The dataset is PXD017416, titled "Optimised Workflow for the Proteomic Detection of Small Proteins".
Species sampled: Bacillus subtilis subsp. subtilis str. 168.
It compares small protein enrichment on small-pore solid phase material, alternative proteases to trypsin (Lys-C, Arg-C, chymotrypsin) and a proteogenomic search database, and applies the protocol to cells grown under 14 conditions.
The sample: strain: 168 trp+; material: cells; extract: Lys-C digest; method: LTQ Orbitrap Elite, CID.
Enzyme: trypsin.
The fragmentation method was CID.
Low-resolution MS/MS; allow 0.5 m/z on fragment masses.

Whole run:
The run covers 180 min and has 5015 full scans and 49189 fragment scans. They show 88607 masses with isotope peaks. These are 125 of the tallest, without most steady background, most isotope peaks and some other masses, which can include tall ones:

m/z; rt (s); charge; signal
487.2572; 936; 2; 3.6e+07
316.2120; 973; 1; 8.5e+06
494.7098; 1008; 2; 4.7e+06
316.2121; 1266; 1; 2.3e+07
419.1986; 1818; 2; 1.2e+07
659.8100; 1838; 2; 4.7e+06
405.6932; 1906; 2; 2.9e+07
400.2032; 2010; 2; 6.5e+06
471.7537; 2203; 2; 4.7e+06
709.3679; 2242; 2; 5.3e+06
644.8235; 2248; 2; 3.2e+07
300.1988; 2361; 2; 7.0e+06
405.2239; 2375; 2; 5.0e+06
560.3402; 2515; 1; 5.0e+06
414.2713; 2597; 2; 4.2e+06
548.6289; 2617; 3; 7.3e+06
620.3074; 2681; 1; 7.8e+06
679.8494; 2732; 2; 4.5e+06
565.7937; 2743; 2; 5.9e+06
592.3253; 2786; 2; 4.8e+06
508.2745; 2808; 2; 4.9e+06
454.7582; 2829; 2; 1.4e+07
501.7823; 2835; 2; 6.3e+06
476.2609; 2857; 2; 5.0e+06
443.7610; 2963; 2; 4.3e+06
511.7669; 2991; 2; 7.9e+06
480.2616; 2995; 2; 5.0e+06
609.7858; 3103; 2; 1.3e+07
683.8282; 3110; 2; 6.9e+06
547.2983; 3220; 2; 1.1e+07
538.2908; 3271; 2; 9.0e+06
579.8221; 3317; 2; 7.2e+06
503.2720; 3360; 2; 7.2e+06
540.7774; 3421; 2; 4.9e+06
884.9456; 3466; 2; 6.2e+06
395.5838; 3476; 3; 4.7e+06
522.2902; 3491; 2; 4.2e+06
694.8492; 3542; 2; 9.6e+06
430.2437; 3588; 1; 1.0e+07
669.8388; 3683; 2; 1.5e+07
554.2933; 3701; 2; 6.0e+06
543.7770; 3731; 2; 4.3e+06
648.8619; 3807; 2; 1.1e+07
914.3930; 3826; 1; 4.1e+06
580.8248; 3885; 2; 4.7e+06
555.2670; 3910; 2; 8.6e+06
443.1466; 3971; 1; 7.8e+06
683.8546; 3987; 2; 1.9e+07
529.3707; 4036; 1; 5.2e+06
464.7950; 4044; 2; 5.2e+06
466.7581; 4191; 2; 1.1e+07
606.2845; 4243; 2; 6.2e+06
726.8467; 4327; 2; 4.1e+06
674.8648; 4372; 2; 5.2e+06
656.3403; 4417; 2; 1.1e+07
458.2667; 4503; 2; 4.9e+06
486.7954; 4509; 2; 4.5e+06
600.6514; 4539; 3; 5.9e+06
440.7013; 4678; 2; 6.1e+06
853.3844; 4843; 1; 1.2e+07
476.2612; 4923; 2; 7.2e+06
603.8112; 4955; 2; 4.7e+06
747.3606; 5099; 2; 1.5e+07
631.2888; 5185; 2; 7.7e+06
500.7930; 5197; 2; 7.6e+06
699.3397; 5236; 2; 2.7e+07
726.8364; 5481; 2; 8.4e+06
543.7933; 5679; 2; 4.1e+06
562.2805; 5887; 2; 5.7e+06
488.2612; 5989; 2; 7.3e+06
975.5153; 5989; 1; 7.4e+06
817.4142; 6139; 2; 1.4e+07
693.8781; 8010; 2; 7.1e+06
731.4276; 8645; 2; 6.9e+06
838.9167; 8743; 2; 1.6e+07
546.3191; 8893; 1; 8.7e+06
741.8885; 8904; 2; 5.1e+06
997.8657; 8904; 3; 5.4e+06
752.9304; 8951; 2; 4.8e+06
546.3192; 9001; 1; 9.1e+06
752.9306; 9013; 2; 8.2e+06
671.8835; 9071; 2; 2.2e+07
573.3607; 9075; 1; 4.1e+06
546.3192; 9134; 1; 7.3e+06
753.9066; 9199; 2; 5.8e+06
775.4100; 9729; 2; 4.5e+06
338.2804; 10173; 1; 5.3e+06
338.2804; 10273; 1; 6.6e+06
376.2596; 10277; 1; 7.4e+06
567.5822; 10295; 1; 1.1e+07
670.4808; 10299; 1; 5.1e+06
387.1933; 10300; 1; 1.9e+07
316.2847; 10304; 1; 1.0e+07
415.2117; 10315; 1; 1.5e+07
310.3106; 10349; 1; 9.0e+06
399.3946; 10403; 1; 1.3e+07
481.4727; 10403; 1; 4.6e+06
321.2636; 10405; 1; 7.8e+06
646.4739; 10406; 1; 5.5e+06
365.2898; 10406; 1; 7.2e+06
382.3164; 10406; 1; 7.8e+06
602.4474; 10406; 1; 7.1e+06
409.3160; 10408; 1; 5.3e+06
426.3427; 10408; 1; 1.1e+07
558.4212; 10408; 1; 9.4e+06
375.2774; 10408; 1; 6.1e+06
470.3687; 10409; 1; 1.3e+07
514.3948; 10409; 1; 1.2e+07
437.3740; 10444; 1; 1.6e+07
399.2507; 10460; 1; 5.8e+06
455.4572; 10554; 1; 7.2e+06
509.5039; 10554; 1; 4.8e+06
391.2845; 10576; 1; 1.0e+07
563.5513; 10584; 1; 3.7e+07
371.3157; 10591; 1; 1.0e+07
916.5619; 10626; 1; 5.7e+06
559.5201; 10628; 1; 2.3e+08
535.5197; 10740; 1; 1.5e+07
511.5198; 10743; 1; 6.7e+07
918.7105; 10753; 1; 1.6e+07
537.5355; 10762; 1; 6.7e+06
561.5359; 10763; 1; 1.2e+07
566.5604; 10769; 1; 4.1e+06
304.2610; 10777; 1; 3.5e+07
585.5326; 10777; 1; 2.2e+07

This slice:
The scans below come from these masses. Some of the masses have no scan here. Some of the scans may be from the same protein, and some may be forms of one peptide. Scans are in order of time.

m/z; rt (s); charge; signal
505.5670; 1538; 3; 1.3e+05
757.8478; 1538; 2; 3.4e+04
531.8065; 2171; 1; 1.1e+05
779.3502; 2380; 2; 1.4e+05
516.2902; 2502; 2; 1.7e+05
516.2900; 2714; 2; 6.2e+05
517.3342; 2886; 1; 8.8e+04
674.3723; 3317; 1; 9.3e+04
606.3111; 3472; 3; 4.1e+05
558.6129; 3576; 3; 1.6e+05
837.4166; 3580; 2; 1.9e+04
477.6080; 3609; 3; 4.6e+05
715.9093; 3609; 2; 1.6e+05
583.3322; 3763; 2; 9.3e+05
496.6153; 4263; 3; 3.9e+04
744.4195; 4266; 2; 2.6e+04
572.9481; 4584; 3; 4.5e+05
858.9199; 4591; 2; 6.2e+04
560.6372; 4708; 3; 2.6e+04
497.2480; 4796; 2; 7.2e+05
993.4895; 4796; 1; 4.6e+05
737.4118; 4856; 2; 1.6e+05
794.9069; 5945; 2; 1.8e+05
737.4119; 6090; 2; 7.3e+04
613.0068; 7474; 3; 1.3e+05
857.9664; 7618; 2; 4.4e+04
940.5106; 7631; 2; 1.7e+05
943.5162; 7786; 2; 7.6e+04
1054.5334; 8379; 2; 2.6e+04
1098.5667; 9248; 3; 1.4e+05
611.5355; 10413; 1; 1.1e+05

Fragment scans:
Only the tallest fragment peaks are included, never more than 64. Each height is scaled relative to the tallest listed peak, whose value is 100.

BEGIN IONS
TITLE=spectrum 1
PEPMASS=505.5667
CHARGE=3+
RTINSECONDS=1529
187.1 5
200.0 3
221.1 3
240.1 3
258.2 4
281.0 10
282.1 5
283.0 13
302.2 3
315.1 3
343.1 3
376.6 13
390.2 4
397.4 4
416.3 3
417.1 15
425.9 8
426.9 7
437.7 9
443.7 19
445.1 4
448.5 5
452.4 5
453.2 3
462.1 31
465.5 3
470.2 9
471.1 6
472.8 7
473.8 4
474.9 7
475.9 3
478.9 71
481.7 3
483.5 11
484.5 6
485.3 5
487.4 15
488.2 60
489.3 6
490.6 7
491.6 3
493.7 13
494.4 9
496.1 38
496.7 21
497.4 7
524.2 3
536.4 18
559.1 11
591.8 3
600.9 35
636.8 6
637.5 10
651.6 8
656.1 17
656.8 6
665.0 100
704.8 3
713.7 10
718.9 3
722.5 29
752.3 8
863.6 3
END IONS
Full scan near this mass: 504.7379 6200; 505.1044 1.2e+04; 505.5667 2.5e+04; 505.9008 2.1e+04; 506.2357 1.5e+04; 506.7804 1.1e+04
Assigned peaks:
  637.5 y5
  397.4 y6++ +R
  478.9 y7++ +Y
  536.4 y8++ +D
  600.9 y9++ +E
  665.0 y10++ +Q
  443.7 y10+++
  722.5 y11++ +D
  187.1 b2 +AD
  315.1 b3 +Q
  559.1 b5 +ED
Ranking:
#1 ADQEDYRQYQAK [near certain]

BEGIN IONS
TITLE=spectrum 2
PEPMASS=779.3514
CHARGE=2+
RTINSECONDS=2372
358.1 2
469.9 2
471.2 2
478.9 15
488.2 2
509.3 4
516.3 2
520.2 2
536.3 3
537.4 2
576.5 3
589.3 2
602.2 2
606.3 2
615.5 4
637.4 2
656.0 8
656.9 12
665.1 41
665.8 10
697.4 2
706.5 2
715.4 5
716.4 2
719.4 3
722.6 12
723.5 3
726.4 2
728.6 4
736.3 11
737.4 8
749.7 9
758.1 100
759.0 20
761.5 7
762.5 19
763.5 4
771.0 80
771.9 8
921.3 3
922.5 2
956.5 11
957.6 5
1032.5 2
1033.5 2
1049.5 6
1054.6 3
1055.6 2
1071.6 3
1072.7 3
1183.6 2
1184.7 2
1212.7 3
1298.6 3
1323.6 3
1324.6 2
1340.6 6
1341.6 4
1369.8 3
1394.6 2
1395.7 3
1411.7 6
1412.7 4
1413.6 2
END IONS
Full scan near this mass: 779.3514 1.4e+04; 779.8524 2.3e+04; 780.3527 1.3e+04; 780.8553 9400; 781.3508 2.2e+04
Against scan 1, this peptide measures about 43.01 Da heavier. The peaks in common include scan 1's y5, y7++, y8++, y10++ and y11++. Moved by the same mass: scan 1's b5 to 602.2.
Assigned peaks:
  509.3 y4
  637.4 y5 +Q
  956.5 y7 +YR
  478.9 y7++
  1071.6 y8 +D
  536.3 y8++
  665.1 y10++ +QE
  722.6 y11++ +D
  602.2 b5
  921.3 b7 +YR
  1049.5 b8 +Q
  1340.6 b10 +YQ
  1411.7 b11 +A
  1054.6 y8-NH3
  1183.6 y9-NH3
  656.0 y10-H2O++
  1032.5 b8-NH3
  1323.6 b10-NH3
  1394.6 b11-NH3
  922.5 b7 13C
  957.6 y7 13C
  1055.6 y8-NH3 13C
  1184.7 y9-NH3 13C
  1324.6 b10-NH3 13C
  1341.6 b10 13C
  1412.7 b11 13C
Ranking:
#1 [Carbamyl]-ADQEDYRQYQAK [very likely]

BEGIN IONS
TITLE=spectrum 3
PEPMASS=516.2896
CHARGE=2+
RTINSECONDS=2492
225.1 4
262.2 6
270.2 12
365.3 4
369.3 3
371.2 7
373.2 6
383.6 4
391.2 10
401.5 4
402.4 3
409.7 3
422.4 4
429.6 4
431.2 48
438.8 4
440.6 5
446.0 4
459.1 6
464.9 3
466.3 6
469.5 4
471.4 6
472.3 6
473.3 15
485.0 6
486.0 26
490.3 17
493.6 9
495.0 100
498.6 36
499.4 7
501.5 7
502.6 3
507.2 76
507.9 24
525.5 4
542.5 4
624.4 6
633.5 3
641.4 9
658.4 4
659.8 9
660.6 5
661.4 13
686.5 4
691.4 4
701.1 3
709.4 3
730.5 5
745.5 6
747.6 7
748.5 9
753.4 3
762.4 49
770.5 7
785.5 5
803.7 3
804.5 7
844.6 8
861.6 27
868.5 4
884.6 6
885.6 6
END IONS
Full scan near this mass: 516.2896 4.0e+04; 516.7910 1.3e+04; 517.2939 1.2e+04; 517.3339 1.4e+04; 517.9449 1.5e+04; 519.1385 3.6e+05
Assigned peaks:
  262.2 y2 +DK
  391.2 y3 +E
  490.3 y4 +V
  661.4 y5 +K[Carbamyl]
  762.4 y6 +T
  861.6 y7 +V
  431.2 y7++
  270.2 b3 +GIV
  371.2 b4 +T
  542.5 b5 +K[Carbamyl]
  641.4 b6 +V
  770.5 b7 +E
  472.3 y4-H2O
  473.3 y4-NH3
  624.4 b6-NH3
  753.4 b7-NH3
  868.5 b8-NH3
  507.2 prec-H2O++
Ranking:
#1 GIVTK[Carbamyl]VEDK [very likely]

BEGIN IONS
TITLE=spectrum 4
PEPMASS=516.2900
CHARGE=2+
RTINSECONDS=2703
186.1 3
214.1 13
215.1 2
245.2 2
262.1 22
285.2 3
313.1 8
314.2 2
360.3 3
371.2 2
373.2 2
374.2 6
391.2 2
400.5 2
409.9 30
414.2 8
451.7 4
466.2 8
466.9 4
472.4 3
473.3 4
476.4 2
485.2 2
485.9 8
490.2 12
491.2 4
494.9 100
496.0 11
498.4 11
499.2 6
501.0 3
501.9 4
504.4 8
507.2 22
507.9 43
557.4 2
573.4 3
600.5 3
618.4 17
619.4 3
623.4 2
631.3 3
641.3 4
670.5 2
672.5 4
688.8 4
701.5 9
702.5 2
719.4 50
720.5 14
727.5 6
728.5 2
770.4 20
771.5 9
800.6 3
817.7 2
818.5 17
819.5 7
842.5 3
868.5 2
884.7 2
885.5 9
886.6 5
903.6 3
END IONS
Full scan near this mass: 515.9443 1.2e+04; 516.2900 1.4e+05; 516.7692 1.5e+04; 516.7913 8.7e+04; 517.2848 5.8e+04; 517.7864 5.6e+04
Same precursor as scan 3, but 4 min later. A modification may sit on another residue here, which would move the fragments between the two sites. Shared peaks include scan 3's b6, b7, y2, y3 and y4.
Assigned peaks:
  262.1 y2 +DK
  391.2 y3 +E
  490.2 y4 +V
  618.4 y5 +K
  719.4 y6 +T
  818.5 y7 +V
  409.9 y7++
  214.1 b2 +[Carbamyl]-GI
  313.1 b3 +V
  414.2 b4 +T
  641.3 b6 +KV
  770.4 b7 +E
  885.5 b8 +D
  374.2 y3-NH3
  472.4 y4-H2O
  473.3 y4-NH3
  600.5 y5-H2O
  701.5 y6-H2O
  623.4 b6-H2O
  868.5 b8-NH3
  186.1 a2
  285.2 a3
  507.2 prec-H2O++
  491.2 y4 13C
  619.4 y5 13C
  720.5 y6 13C
  771.5 b7 13C
  819.5 y7 13C
  886.6 b8 13C
Ranking:
#1 [Carbamyl]-GIVTKVEDK [very likely]

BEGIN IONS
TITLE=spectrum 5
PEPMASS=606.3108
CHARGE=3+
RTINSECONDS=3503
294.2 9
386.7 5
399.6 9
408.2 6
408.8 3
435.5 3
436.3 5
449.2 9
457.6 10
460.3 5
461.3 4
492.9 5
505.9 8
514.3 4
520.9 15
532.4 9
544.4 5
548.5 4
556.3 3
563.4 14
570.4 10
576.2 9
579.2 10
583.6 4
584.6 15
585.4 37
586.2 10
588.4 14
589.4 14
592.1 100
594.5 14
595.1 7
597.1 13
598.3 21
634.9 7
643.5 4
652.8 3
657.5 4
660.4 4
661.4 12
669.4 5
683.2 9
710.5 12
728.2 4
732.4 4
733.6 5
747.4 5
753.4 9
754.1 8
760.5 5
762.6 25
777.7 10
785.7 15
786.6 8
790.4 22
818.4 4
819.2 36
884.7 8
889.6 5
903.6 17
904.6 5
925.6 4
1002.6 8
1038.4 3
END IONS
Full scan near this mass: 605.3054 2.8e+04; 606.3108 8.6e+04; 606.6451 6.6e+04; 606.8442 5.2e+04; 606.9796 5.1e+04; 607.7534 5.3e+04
Assigned peaks:
  532.4 y5
  661.4 y6 +E
  790.4 y7 +E
  903.6 y8 +L
  1002.6 y9 +V
  683.2 y12++ +PHE
  762.6 y14++ +GT
  819.2 y15++ +I
  294.2 b2 +[Carbamyl]-HI
  457.6 b8++
  579.2 b10++ +LE
  904.6 y8 13C
Ranking:
#1 [Carbamyl]-HIGTPHEVLEEGQTVK [likely]

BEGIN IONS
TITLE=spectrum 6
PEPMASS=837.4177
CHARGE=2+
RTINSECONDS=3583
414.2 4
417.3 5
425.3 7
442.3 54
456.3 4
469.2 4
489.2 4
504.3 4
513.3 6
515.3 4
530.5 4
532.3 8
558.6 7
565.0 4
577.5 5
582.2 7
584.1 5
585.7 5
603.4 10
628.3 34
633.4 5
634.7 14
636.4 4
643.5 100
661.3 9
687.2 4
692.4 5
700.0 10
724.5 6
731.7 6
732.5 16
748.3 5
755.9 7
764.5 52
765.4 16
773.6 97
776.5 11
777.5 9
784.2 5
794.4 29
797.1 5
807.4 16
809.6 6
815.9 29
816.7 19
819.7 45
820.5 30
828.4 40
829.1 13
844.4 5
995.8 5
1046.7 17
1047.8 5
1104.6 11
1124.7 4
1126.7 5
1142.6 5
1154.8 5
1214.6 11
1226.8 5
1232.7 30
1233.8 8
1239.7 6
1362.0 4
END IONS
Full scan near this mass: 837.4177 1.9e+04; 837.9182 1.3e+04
Assigned peaks:
  504.3 y4
  633.4 y5 +E
  819.7 y6 +W
  1046.7 y8 +RA
  1232.7 y10 +AD
  442.3 b4
  513.3 b5 +A
  628.3 b6 +D
  643.5 b11++
  700.0 b12++ +L
  764.5 b13++ +E
  1214.6 y10-H2O
  425.3 b4-NH3
  414.2 a4
  828.4 prec-H2O++
  820.5 y6 13C
  1047.8 y8 13C
  1233.8 y10 13C
Ranking:
#1 RAVDADRAWEDLEK [near certain]

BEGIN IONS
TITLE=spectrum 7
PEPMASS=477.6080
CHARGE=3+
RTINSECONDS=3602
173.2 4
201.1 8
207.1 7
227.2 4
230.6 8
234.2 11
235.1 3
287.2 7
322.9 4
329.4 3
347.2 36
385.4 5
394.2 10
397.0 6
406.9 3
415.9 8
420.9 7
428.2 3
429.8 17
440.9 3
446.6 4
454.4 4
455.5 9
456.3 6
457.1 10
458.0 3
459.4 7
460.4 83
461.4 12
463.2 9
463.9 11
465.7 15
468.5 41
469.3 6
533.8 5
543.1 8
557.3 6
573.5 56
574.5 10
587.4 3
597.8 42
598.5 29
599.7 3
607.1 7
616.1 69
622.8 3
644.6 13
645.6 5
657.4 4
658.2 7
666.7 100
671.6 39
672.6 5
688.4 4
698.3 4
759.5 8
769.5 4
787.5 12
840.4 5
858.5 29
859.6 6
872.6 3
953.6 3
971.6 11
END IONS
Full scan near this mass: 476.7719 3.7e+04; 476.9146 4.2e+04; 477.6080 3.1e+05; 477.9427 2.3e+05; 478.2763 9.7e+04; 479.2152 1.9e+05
Assigned peaks:
  234.2 y2 +SK
  347.2 y3 +L
  460.4 y4 +I
  573.5 y5 +L
  644.6 y6 +A
  322.9 y6++
  759.5 y7 +D
  616.1 y11++
  666.7 y12++ +T
  201.1 b2 +VT
  557.3 b5 +KVE
  787.5 b7 +DD
  394.2 b7++
  858.5 b8 +A
  429.8 b8++
  971.6 b9 +L
  173.2 a2
  543.1 b10++ or y10-H2O++
  461.4 y4 13C
  574.5 y5 13C
  645.6 y6 13C
  859.6 b8 13C
Ranking:
#1 VTKVEDDALILSK [near certain]

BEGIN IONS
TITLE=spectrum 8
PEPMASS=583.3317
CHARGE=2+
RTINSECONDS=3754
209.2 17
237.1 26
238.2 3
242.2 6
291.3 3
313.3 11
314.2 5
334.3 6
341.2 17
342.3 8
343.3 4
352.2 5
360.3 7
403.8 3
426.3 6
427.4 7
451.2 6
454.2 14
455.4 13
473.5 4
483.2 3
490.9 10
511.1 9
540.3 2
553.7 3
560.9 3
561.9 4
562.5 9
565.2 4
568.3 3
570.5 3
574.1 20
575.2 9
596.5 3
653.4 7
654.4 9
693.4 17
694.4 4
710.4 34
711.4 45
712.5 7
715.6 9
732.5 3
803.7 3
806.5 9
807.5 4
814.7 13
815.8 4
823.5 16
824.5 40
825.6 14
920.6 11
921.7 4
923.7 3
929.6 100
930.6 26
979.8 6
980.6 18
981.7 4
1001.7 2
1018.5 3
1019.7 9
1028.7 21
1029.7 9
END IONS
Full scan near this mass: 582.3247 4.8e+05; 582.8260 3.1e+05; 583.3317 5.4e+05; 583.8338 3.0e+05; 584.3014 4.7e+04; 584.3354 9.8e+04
Assigned peaks:
  360.3 y3 +NVK
  473.5 y4 +I
  715.6 y6 +EI
  814.7 y7 +V
  929.6 y8 +D
  1028.7 y9 +V
  352.2 b3 +HVD
  451.2 b4 +V
  693.4 b6 +EI
  806.5 b7 +I
  920.6 b8 +N
  1019.7 b9 +V
  334.3 b3-H2O
  1001.7 b9-H2O
  209.2 a2
  694.4 b6 13C
  807.5 b7 13C
  815.8 y7 13C
  921.7 b8 13C
  930.6 y8 13C
  1029.7 y9 13C
Ranking:
#1 HVDVEIINVK [toss-up]
#2 HVDVEILNVK [toss-up]
The I/L forms fit the peaks equally well.

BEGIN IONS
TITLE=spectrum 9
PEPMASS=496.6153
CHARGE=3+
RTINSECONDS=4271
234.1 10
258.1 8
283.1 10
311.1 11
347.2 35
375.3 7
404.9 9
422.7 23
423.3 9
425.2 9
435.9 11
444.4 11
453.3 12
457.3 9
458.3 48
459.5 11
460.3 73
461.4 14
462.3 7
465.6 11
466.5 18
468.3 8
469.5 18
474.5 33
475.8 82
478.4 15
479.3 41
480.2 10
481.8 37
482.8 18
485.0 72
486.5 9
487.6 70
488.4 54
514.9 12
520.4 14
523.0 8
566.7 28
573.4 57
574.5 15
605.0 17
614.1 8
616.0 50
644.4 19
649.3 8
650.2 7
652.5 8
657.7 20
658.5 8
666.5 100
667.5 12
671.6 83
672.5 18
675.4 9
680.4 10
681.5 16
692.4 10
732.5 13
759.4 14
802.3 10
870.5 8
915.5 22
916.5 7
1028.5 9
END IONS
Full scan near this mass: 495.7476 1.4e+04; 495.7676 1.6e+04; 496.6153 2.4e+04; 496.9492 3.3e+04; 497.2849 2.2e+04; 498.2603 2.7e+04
Compared with scan 7, this peptide measures about 57.02 Da heavier. The peaks in common include scan 7's y2, y3, y4, y5, y6, y7, y11++ and y12++. Moved by the same mass, divided by the ion's charge: that scan's b2 to 258.1, b7++ to 422.7, b8 to 915.5, b8++ to 458.3, b9 to 1028.5.
Assigned peaks:
  234.1 y2 +SK
  347.2 y3 +L
  460.3 y4 +I
  573.4 y5 +L
  644.4 y6 +A
  759.4 y7 +D
  616.0 y11++
  666.5 y12++ +T
  258.1 b2 +[Carbamidomethyl]-VT
  422.7 b7++
  915.5 b8 +A
  458.3 b8++
  1028.5 b9 +L
  514.9 b9++
  671.6 b12++ +ILS
  468.3 b4-NH3
  457.3 a4
  461.4 y4 13C
  574.5 y5 13C
  916.5 b8 13C
Ranking:
#1 [Carbamidomethyl]-VTKVEDDALILSK [very likely]

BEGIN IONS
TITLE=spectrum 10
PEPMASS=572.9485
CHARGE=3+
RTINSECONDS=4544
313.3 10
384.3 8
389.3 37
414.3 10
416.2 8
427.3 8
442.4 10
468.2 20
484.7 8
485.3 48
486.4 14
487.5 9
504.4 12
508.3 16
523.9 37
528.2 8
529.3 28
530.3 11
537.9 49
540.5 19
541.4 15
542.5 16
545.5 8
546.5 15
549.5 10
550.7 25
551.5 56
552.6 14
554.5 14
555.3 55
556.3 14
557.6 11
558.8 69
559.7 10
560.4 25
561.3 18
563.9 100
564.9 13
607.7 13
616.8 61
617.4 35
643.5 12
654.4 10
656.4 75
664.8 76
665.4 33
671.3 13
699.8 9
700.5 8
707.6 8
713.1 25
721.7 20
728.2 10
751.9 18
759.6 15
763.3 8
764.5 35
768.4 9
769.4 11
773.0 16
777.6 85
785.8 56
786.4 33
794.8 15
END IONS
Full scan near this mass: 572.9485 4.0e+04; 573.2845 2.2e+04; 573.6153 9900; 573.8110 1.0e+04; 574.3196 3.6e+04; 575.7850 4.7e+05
Relative to scan 6, the neutral mass is about 43.00 Da heavier. Recurring here: scan 6's y4. Moved by the same mass, divided by the ion's charge: that scan's b4 to 485.3, b6 to 671.3, b11++ to 664.8, b12++ to 721.7, b13++ to 785.8.
Assigned peaks:
  389.3 y3 +LEK
  504.4 y4 +D
  523.9 y8++
  616.8 y10++ +AD
  759.6 y13++ +AVD
  485.3 b4
  671.3 b6 +AD
  414.3 b7++ +R
  664.8 b11++
  721.7 b12++ +L
  785.8 b13++ +E
  468.2 b4-NH3
  486.4 b4 13C
Ranking:
#1 [Carbamyl]-RAVDADRAWEDLEK [likely]

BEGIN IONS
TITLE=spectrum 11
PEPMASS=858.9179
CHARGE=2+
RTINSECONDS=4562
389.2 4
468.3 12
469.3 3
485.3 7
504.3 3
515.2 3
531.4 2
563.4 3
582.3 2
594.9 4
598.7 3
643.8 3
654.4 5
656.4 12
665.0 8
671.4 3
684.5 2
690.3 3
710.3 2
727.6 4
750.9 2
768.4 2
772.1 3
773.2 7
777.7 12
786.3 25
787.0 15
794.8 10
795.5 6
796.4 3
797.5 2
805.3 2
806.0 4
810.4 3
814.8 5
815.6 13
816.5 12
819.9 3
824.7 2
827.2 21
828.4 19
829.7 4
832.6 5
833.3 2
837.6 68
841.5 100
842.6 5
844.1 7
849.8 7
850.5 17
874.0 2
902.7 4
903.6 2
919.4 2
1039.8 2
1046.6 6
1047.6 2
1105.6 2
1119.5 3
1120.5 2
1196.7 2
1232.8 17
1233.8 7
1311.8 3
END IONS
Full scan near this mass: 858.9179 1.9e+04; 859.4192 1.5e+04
Assigned peaks:
  389.2 y3 +LEK
  504.3 y4 +D
  1046.6 y8
  1232.8 y10 +AD
  485.3 b4
  671.4 b6 +AD
  827.2 b7 +R
  786.3 b13++
  468.3 b4-NH3
  654.4 b6-NH3
  810.4 b7-NH3
  469.3 b4-NH3 13C
  1047.6 y8 13C
  1233.8 y10 13C
Ranking:
#1 [Carbamyl]-RAVDADRAWEDLEK [long shot]

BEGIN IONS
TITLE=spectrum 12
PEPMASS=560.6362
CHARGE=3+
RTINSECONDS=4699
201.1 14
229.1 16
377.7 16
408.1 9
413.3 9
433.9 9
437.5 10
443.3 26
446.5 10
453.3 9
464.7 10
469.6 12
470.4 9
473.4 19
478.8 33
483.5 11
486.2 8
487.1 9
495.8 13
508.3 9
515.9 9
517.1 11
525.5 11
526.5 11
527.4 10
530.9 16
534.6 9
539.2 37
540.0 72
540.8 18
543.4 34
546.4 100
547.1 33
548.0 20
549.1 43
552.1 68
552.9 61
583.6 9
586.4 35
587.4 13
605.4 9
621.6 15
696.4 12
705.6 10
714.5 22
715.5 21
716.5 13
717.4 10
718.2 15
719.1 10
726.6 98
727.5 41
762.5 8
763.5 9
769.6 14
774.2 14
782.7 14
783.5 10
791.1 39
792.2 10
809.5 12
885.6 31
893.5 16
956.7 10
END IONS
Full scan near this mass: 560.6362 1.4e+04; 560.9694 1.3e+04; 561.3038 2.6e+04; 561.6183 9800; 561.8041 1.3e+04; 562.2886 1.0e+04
Assigned peaks:
  473.4 y4
  586.4 y5 +I
  408.1 y7++ +VE
  583.6 y10++ +HVD
  726.6 y12++ +DK[Carbamyl]
  791.1 y13++ +E
  229.1 b2 +VE
  433.9 b7++
  483.5 b8++ +V
  201.1 a2
  587.4 y5 13C
Ranking:
#1 VEDK[Carbamyl]HVDVEIINVK [long shot]
#2 VEDK[Carbamyl]HVDVEILNVK [long shot]
#3 [Carbamyl]-VEDKHVDVEIINVK [long shot]

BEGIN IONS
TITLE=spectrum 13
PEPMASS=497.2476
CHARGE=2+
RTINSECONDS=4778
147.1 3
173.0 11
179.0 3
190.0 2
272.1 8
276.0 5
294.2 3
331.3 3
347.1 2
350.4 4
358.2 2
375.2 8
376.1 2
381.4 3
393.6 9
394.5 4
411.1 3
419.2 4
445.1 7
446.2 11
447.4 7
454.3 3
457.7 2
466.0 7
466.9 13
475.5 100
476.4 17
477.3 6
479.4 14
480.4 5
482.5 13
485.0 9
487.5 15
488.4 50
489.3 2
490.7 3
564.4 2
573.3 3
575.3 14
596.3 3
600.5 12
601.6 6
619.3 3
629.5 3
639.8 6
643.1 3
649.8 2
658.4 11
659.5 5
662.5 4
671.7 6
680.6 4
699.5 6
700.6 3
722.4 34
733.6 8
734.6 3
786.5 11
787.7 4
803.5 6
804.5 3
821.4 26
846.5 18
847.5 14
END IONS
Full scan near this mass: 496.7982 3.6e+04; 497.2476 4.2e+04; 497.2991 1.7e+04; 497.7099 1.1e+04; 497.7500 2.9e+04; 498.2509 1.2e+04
Assigned peaks:
  147.1 y1 +K
  375.2 y3 +EV
  446.2 y4 +A
  575.3 y5 +E
  722.4 y6 +F
  821.4 y7 +V
  173.0 b1 +[Carbamyl]-E
  272.1 b2 +V
  419.2 b3 +F
  619.3 b5 +EA
  358.2 y3-NH3
  803.5 y7-H2O
  488.4 prec-H2O++
  376.1 y3 13C
  804.5 y7-H2O 13C
Ranking:
#1 [Carbamyl]-EVFEAEVK [very likely]

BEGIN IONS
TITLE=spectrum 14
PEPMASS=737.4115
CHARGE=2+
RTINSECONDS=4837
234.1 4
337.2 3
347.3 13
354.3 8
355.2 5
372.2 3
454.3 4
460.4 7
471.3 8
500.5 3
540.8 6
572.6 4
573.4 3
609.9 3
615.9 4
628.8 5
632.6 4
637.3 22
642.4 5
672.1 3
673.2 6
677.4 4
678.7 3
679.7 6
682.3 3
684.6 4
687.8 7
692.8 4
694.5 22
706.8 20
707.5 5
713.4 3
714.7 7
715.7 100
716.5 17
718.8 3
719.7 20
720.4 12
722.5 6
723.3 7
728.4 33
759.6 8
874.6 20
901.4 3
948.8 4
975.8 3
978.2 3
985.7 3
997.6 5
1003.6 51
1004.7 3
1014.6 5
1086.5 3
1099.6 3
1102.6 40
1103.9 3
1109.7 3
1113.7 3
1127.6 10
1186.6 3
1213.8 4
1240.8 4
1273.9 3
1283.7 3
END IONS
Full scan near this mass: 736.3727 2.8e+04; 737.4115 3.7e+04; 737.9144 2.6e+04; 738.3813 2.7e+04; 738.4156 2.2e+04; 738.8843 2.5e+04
Compared with scan 9, this peptide measures about 14.02 Da lighter. The peaks in common include that scan's y2, y3, y4, y5 and y7. Shifted by that mass: scan 9's b8 to 901.4, b9 to 1014.6.
Assigned peaks:
  234.1 y2 +SK
  347.3 y3 +L
  460.4 y4 +I
  573.4 y5 +L
  759.6 y7 +DA
  874.6 y8 +D
  1003.6 y9 +E
  1102.6 y10 +V
  1273.9 y11 +K[Carbamyl]
  637.3 y11++
  372.2 b3 +VTK[Carbamyl]
  471.3 b4 +V
  901.4 b8
  1014.6 b9 +L
  1127.6 b10 +I
  1240.8 b11 +L
  354.3 b3-H2O
  454.3 b4-NH3
  997.6 b9-NH3
  1109.7 b10-H2O
  728.4 prec-H2O++
  1004.7 y9 13C
Ranking:
#1 VTK[Carbamyl]VEDDALILSK [very likely]

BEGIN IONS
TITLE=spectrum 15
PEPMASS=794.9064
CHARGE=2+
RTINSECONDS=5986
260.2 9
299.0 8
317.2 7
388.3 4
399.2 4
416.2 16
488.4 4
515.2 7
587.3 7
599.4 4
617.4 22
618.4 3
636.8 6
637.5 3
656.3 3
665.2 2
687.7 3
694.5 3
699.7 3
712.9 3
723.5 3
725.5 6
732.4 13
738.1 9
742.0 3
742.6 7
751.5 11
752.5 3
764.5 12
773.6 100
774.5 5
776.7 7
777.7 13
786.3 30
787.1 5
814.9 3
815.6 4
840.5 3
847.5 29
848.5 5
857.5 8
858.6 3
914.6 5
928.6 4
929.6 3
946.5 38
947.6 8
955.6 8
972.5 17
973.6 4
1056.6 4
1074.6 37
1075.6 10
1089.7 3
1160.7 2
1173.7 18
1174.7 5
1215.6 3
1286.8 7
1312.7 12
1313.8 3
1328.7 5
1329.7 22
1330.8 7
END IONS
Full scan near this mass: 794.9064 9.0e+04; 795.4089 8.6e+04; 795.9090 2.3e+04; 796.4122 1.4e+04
Assigned peaks:
  260.2 y2 +LK
  488.4 y4 +LD
  617.4 y5 +E
  732.4 y6 +D
  847.5 y7 +D
  946.5 y8 +V
  1074.6 y9 +K
  1173.7 y10 +V
  587.3 y10++
  694.5 y12++ +DV
  738.1 y13++ +S
  317.2 b3 +[Carbamyl]-ASD
  416.2 b4 +V
  515.2 b5 +V
  857.5 b8 +KVD
  972.5 b9 +D
  1329.7 b12 +ELD
  599.4 y5-H2O
  928.6 y8-H2O
  1056.6 y9-H2O
  840.5 b8-NH3
  955.6 b9-NH3
  1312.7 b12-NH3
  388.3 a4
  618.4 y5 13C
  848.5 y7 13C
  858.6 b8 13C
  929.6 y8-H2O 13C
  947.6 y8 13C
  973.6 b9 13C
  1075.6 y9 13C
  1174.7 y10 13C
  1313.8 b12-NH3 13C
  1330.8 b12 13C
Ranking:
#1 [Carbamyl]-ASDVVKVDDELDLK [very likely]

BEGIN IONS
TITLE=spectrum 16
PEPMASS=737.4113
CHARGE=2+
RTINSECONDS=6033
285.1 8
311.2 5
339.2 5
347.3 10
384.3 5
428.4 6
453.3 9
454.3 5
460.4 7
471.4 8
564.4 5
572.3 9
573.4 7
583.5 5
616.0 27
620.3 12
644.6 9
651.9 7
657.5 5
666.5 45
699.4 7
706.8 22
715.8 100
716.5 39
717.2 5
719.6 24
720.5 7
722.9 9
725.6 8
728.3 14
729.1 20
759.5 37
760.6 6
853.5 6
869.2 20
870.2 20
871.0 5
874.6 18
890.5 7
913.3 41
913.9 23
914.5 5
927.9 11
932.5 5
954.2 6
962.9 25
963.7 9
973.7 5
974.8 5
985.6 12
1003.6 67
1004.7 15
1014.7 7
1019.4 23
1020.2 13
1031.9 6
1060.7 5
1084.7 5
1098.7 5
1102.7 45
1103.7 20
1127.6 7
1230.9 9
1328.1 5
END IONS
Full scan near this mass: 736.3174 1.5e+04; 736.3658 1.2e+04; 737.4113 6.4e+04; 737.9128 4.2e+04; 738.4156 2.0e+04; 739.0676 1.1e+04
Same precursor as scan 14, but 20 min later. A modification may sit on another residue here, which would move the fragments between the two sites. The peaks in common include that scan's b9, b10, y3, y4, y7, y8, y9 and y10.
Assigned peaks:
  347.3 y3 +LSK
  460.4 y4 +I
  644.6 y6 +AL
  759.5 y7 +D
  874.6 y8 +D
  1003.6 y9 +E
  1102.7 y10 +V
  1230.9 y11 +K
  616.0 y11++
  666.5 y12++ +T
  471.4 b4
  1014.7 b9
  1127.6 b10 +I
  564.4 b10++
  985.6 y9-H2O
  1084.7 y10-H2O
  657.5 y12-H2O++
  453.3 b4-H2O
  572.3 a5
  728.3 prec-H2O++
  760.6 y7 13C
  1004.7 y9 13C
  1103.7 y10 13C
Ranking:
#1 [Carbamyl]-VTKVEDDALILSK [very likely]

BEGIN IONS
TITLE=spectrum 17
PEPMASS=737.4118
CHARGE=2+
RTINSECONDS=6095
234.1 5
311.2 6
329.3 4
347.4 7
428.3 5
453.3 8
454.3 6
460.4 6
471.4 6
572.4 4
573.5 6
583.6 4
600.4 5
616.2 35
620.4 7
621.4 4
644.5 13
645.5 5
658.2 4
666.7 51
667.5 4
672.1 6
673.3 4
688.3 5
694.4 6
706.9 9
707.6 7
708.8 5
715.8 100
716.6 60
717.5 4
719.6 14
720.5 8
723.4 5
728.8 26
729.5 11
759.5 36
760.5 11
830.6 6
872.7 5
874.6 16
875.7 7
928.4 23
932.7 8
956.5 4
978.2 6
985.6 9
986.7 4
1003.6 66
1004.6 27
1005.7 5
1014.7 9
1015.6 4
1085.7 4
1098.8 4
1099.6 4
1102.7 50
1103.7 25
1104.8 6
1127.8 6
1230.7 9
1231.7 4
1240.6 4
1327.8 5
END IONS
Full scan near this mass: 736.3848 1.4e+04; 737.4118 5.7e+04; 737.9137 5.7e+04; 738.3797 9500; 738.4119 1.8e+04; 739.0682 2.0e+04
Same precursor as scan 14, but 21 min later. A modification may sit on another residue here, which would move the fragments between the two sites. Recurring here: scan 14's y2, y3, y4, y5, y7, y8, y9 and y10.
Assigned peaks:
  234.1 y2 +SK
  347.4 y3 +L
  460.4 y4 +I
  573.5 y5 +L
  644.5 y6 +A
  759.5 y7 +D
  874.6 y8 +D
  1003.6 y9 +E
  1102.7 y10 +V
  1230.7 y11 +K
  616.2 y11++
  666.7 y12++ +T
  471.4 b4
  600.4 b5 +E
  830.6 b7 +DD
  1014.7 b9 +AL
  1127.8 b10 +I
  1240.6 b11 +L
  1327.8 b12 +S
  329.3 y3-H2O
  985.6 y9-H2O
  1085.7 y10-NH3
  453.3 b4-H2O
  572.4 a5
  728.8 prec-H2O++
  645.5 y6 13C
  760.5 y7 13C
  875.7 y8 13C
  986.7 y9-H2O 13C
  1004.6 y9 13C
  1015.6 b9 13C
  1103.7 y10 13C
  1231.7 y11 13C
Ranking:
#1 [Carbamyl]-VTKVEDDALILSK [very likely]

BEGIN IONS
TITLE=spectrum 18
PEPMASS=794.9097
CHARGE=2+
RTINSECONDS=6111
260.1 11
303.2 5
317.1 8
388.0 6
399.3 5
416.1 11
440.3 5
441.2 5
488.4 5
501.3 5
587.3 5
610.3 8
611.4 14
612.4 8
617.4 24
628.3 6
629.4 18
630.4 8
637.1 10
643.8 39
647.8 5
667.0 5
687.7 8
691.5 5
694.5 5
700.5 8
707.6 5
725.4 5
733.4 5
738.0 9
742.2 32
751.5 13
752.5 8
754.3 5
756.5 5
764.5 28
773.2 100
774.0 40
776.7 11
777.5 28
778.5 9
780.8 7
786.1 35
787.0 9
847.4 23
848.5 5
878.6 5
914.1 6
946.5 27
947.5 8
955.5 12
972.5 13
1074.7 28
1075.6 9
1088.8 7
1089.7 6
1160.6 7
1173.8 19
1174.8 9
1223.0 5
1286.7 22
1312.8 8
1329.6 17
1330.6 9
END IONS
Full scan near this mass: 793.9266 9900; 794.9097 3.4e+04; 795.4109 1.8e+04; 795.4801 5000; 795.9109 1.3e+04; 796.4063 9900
The same precursor as scan 15, but 2 min later. The peaks in common include that scan's y5, y7, y8, y9, y10, y10++, y12++ and y13++.
Assigned peaks:
  260.1 y2 +LK
  488.4 y4 +LD
  617.4 y5 +E
  847.4 y7 +DD
  946.5 y8 +V
  1074.7 y9 +K
  1173.8 y10 +V
  587.3 y10++
  637.1 y11++ +V
  694.5 y12++ +D
  738.0 y13++ +S
  317.1 b3 +[Carbamyl]-ASD
  416.1 b4 +V
  742.2 b7 +VKV
  972.5 b9 +DD
  1329.6 b12 +ELD
  725.4 b7-NH3
  955.5 b9-NH3
  786.1 prec-H2O++
  848.5 y7 13C
  947.5 y8 13C
  1075.6 y9 13C
  1174.8 y10 13C
  1330.6 b12 13C
Ranking:
#1 [Carbamyl]-ASDVVKVDDELDLK [very likely]

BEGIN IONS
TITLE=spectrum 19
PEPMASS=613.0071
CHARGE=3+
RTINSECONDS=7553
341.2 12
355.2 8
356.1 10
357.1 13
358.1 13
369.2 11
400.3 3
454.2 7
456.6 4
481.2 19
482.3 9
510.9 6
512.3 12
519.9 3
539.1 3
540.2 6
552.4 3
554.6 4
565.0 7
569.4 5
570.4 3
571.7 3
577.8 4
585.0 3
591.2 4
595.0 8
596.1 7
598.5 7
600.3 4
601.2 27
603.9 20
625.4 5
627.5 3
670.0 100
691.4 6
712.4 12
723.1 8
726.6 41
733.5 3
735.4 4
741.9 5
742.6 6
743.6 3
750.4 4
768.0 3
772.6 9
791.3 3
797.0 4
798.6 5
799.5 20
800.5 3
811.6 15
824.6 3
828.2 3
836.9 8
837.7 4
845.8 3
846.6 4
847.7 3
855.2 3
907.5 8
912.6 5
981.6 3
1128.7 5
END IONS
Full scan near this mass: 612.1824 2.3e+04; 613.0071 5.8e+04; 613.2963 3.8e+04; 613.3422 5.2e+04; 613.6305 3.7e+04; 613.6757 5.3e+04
Assigned peaks:
  512.3 y4
  625.4 y5 +L
  712.4 y6 +S
  799.5 y7 +S
  912.6 y8 +L
  1128.7 y10 +SE
  670.0 y12++ +PI
  726.6 y13++ +I
  811.6 y15++ +GI
  855.2 y16++ +S
  369.2 b4-NH3
  481.2 b5-H2O
  691.4 b7-H2O
  907.5 b9-H2O
  723.1 b14-H2O++
  772.6 b15-H2O++
  836.9 b16-H2O++
  357.1 y3-H2O or y6++
  800.5 y7 13C
Ranking:
#1 QSGIIPISELSSLHVEK [near certain]

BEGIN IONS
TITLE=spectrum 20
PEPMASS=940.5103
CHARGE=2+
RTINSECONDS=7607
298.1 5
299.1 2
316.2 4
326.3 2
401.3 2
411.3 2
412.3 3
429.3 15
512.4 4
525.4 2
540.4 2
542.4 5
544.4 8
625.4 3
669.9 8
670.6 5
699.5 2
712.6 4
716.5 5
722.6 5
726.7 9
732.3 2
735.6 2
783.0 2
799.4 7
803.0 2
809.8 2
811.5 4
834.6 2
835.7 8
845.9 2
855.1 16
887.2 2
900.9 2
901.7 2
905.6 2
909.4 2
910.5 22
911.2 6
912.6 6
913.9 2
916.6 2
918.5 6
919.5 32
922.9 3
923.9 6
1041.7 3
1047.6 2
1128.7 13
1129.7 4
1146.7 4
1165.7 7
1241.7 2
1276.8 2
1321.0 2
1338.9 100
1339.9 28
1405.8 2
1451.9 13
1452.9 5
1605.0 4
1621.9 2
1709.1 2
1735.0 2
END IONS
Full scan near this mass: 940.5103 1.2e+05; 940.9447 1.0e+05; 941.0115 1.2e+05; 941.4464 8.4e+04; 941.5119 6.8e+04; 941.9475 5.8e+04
Relative to scan 19, this peptide measures about 43.01 Da heavier. Recurring here: scan 19's y5, y6, y7, y8, y10, y12++, y13++ and y16++.
Assigned peaks:
  512.4 y4
  625.4 y5 +L
  712.6 y6 +S
  799.4 y7 +S
  912.6 y8 +L
  1041.7 y9 +E
  1128.7 y10 +S
  1241.7 y11 +I
  1338.9 y12 +P
  669.9 y12++
  1451.9 y13 +I
  726.7 y13++
  1621.9 y15 +GI
  855.1 y16++ +S
  316.2 b3 +[Carbamyl]-QSG
  429.3 b4 +I
  542.4 b5 +I
  298.1 b3-H2O
  411.3 b4-H2O
  412.3 b4-NH3
  525.4 b5-NH3
  735.6 b7-NH3
  401.3 a4
  1129.7 y10 13C
  1339.9 y12 13C
  1452.9 y13 13C
Ranking:
#1 [Carbamyl]-QSGIIPISELSSLHVEK [very likely]

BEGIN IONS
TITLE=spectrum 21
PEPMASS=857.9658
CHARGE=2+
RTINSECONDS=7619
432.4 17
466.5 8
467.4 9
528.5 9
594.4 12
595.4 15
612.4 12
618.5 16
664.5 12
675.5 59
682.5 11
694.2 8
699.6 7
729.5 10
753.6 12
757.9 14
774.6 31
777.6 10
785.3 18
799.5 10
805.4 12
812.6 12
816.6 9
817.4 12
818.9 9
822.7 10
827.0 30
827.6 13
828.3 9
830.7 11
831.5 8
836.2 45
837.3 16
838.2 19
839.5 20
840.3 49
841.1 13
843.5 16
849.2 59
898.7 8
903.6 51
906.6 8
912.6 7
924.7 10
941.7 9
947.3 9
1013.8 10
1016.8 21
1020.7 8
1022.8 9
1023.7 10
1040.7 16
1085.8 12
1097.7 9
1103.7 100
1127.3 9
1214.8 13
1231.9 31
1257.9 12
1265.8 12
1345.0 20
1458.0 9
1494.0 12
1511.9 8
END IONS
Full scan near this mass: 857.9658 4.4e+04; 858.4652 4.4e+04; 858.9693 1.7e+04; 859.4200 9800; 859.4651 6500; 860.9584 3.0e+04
Assigned peaks:
  432.4 y4
  618.5 y6 +SV
  675.5 y7 +G
  774.6 y8 +V
  903.6 y9 +E
  1016.8 y10 +L
  1103.7 y11 +S
  1231.9 y12 +Q
  1345.0 y13 +L
  1458.0 y14 +L
  729.5 y14++
  612.4 b5
  699.6 b6 +S
  812.6 b7 +L
  941.7 b8 +E
  1040.7 b9 +V
  1097.7 b10 +G
  1511.9 b14
  467.4 b4-NH3
  594.4 b5-H2O
  595.4 b5-NH3
  682.5 b6-NH3
  1022.8 b9-H2O
  1023.7 b9-NH3
  1265.8 b12-H2O
  1494.0 b14-H2O
  849.2 prec-H2O++
Ranking:
#1 QELLQSLEVGSVLDGK [near certain]

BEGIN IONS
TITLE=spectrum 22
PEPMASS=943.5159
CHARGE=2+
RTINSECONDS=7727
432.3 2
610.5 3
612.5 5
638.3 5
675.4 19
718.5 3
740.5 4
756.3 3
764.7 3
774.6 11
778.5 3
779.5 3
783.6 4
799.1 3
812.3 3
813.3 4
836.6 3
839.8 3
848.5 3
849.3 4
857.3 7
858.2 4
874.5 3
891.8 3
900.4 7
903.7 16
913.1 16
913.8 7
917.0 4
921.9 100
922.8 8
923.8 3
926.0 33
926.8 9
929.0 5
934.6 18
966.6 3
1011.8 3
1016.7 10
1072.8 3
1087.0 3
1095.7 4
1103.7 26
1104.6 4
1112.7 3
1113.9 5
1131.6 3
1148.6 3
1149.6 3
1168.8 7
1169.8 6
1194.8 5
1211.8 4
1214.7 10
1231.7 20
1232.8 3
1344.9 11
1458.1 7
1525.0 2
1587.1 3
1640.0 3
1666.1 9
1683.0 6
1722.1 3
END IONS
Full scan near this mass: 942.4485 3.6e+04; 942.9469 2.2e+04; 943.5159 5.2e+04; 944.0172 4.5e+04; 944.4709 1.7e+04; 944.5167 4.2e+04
Against scan 21, the neutral mass is about 171.10 Da heavier. Shared peaks include scan 21's y7, y8, y9, y10, y11, y12, y13 and y14. Shifted by that mass: scan 21's b5 to 783.6 (b6 here), b8 to 1112.7 (b9 here), b9 to 1211.8 (b10 here), b14 to 1683.0 (b15 here).
Assigned peaks:
  432.3 y4
  675.4 y7 +GSV
  774.6 y8 +V
  903.7 y9 +E
  1016.7 y10 +L
  1103.7 y11 +S
  1231.7 y12 +Q
  1344.9 y13 +L
  1458.1 y14 +L
  1587.1 y15 +E
  783.6 b6
  1112.7 b9 +SLE
  1211.8 b10 +V
  1683.0 b15
  1214.7 y12-NH3
  966.6 b8-NH3
  1095.7 b9-NH3
  1194.8 b10-NH3
  1666.1 b15-NH3
  1722.1 b16-H2O
  934.6 prec-H2O++
  1104.6 y11 13C
  1232.8 y12 13C
Ranking:
#1 [Carbamyl]-KQELLQSLEVGSVLDGK [likely]
#2 K[Carbamyl]QELLQSLEVGSVLDGK [long shot]
The site of the modification is ambiguous.

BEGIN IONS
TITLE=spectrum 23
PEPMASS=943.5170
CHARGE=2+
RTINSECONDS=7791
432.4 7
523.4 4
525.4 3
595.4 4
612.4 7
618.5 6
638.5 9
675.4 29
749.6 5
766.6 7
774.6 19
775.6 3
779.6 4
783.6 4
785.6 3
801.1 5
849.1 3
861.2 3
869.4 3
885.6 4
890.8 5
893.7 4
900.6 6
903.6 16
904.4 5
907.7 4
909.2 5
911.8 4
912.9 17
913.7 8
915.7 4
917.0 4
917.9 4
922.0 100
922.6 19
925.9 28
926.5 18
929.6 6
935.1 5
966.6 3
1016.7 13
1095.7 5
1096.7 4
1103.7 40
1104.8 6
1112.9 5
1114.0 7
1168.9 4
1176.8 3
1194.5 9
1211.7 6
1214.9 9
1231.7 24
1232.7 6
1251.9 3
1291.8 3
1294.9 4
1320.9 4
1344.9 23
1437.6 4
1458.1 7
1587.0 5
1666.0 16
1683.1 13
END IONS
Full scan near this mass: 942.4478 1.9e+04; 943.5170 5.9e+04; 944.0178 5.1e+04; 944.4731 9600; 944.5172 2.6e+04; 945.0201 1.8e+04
Compared with scan 21, the neutral mass is about 171.10 Da heavier. Shared peaks include that scan's y7, y8, y9, y10, y11, y12, y13 and y14. Shifted by that mass: scan 21's b5 to 783.6 (b6 here), b9 to 1211.7 (b10 here), b14 to 1683.1 (b15 here).
Assigned peaks:
  432.4 y4
  618.5 y6 +SV
  675.4 y7 +G
  774.6 y8 +V
  903.6 y9 +E
  1016.7 y10 +L
  1103.7 y11 +S
  1231.7 y12 +Q
  1344.9 y13 +L
  1458.1 y14 +L
  1587.0 y15 +E
  783.6 b6
  1211.7 b10
  1683.1 b15
  885.6 y9-H2O
  525.4 b4-NH3
  638.5 b5-NH3
  766.6 b6-NH3
  966.6 b8-NH3
  1095.7 b9-NH3
  1666.0 b15-NH3
  775.6 y8 13C
  904.4 y9 13C
  1096.7 b9-NH3 13C
  1104.8 y11 13C
  1232.7 y12 13C
Ranking:
#1 [Carbamyl]-KQELLQSLEVGSVLDGK [likely]
#2 K[Carbamyl]QELLQSLEVGSVLDGK [long shot]
The site of the modification is ambiguous.

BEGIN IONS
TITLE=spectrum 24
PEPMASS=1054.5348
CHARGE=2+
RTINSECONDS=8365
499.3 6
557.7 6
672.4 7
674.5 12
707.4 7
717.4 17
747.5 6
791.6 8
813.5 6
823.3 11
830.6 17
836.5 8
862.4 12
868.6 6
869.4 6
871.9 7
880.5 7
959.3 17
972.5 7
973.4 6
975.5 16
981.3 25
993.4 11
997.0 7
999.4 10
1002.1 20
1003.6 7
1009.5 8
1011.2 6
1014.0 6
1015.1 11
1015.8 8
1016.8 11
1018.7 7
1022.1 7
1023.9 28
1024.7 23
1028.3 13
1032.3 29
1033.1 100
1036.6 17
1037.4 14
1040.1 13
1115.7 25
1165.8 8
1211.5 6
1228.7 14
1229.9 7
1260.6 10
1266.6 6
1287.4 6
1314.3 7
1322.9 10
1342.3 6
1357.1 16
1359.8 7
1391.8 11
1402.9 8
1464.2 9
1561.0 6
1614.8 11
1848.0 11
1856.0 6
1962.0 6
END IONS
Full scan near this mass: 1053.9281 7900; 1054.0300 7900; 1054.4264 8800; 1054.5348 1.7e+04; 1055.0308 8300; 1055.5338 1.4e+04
Assigned peaks:
  717.4 y6
  830.6 y7 +I
  1115.7 y10 +GDL
  1228.7 y11 +L
  1561.0 y14 +GFQ
  880.5 b8
  993.4 b9 +L
  1165.8 b11 +GD
  1391.8 b13 +LI
  1848.0 b17
  813.5 y7-NH3
  862.4 b8-H2O
  975.5 b9-H2O
  1260.6 b12-H2O
  1229.9 y11 13C
Ranking:
#1 EETSTGFQLGDLIGDK[Carbamyl]LNK [very likely]

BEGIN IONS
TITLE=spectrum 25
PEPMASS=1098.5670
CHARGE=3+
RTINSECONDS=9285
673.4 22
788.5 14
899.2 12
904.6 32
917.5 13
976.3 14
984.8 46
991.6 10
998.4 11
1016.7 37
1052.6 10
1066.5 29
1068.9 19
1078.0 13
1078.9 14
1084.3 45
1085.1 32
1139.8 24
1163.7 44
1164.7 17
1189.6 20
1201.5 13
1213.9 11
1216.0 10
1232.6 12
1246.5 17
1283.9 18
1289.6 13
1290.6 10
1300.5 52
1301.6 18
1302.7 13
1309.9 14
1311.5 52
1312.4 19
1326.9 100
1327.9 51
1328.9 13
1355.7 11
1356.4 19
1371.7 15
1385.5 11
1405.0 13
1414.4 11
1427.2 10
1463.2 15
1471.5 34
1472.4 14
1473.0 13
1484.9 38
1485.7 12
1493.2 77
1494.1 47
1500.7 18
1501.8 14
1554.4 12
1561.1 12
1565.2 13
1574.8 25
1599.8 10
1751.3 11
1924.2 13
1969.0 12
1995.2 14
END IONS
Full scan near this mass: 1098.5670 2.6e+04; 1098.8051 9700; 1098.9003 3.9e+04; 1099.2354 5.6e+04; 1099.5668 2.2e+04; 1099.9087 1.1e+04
Assigned peaks:
  673.4 y5
  788.5 y6 +D
  917.5 y7 +E
  1016.7 y8 +V
  1163.7 y9 +F
  1300.5 y10 +H
  1371.7 y11 +A
  1500.7 y12 +E
  1599.8 y13 +V
  984.8 y17++
  1355.7 y24++
  904.6 y24+++
  1463.2 y26++ +VD
  1213.9 b12
  1326.9 b13 +I
  1139.8 b22++
  1189.6 b23++ +V
  1311.5 b25++ +ED
  1493.2 b28++ +FTD
  998.4 y8-H2O
  991.6 b10-H2O
  1066.5 b21++ or b11
  1164.7 y9 13C
  1301.6 y10 13C
  1327.9 b13 13C
  1501.8 y12 13C
Ranking:
#1 [Carbamyl]-GGLVVDIGVRGFIPASLVEAHFVEDFTDYK [toss-up]

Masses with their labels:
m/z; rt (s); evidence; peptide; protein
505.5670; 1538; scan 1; ADQEDYRQYQAK; ypfD
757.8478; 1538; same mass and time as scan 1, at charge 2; ADQEDYRQYQAK; ypfD
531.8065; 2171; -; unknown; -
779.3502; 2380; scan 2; [Carbamyl]-ADQEDYRQYQAK; ypfD
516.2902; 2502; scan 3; GIVTK[Carbamyl]VEDK; ypfD
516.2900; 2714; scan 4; [Carbamyl]-GIVTKVEDK; ypfD
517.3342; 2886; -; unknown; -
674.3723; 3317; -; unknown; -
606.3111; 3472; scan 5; [Carbamyl]-HIGTPHEVLEEGQTVK (uncertain); ypfD, if the peptide is right
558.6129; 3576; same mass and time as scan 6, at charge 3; RAVDADRAWEDLEK; ypfD
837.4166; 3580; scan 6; RAVDADRAWEDLEK; ypfD
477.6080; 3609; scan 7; VTKVEDDALILSK; ypfD
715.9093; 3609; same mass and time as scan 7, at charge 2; VTKVEDDALILSK; ypfD
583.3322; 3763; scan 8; HVDVEIINVK (I or L uncertain); ypfD
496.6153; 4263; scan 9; [Carbamidomethyl]-VTKVEDDALILSK; ypfD
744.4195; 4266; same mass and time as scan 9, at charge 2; [Carbamidomethyl]-VTKVEDDALILSK; ypfD
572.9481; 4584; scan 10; [Carbamyl]-RAVDADRAWEDLEK (uncertain); ypfD, if the peptide is right
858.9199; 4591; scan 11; [Carbamyl]-RAVDADRAWEDLEK (only a guess); ypfD, if the peptide is right
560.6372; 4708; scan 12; VEDK[Carbamyl]HVDVEIINVK (only a guess); ypfD, if the peptide is right
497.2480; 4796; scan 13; [Carbamyl]-EVFEAEVK; ypfD
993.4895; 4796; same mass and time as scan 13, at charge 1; [Carbamyl]-EVFEAEVK; ypfD
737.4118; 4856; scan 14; VTK[Carbamyl]VEDDALILSK; ypfD
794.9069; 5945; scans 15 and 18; [Carbamyl]-ASDVVKVDDELDLK; ypfD
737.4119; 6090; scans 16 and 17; [Carbamyl]-VTKVEDDALILSK; ypfD
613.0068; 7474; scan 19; QSGIIPISELSSLHVEK; ypfD
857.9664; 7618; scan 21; QELLQSLEVGSVLDGK; ypfD
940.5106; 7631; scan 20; [Carbamyl]-QSGIIPISELSSLHVEK; ypfD
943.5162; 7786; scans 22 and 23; [Carbamyl]-KQELLQSLEVGSVLDGK (site uncertain); ypfD
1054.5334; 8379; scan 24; EETSTGFQLGDLIGDK[Carbamyl]LNK; ypfD
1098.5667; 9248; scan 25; [Carbamyl]-GGLVVDIGVRGFIPASLVEAHFVEDFTDYK (uncertain); ypfD, if the peptide is right
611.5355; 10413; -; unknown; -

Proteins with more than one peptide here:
- Scans 1, 2, 3, 4, 6, 7, 8, 9, 13, 14, 15, 16, 17, 18, 19, 20, 21, 22, 23 and 24: 11 peptides of Small ribosomal subunit protein bS1 homolog (ypfD, P38494). These scans cover residues 21-97, 103-110, 178-194 and 350-380 of its 382 residues. Scans 5, 10, 11, 12 and 25 may belong here too.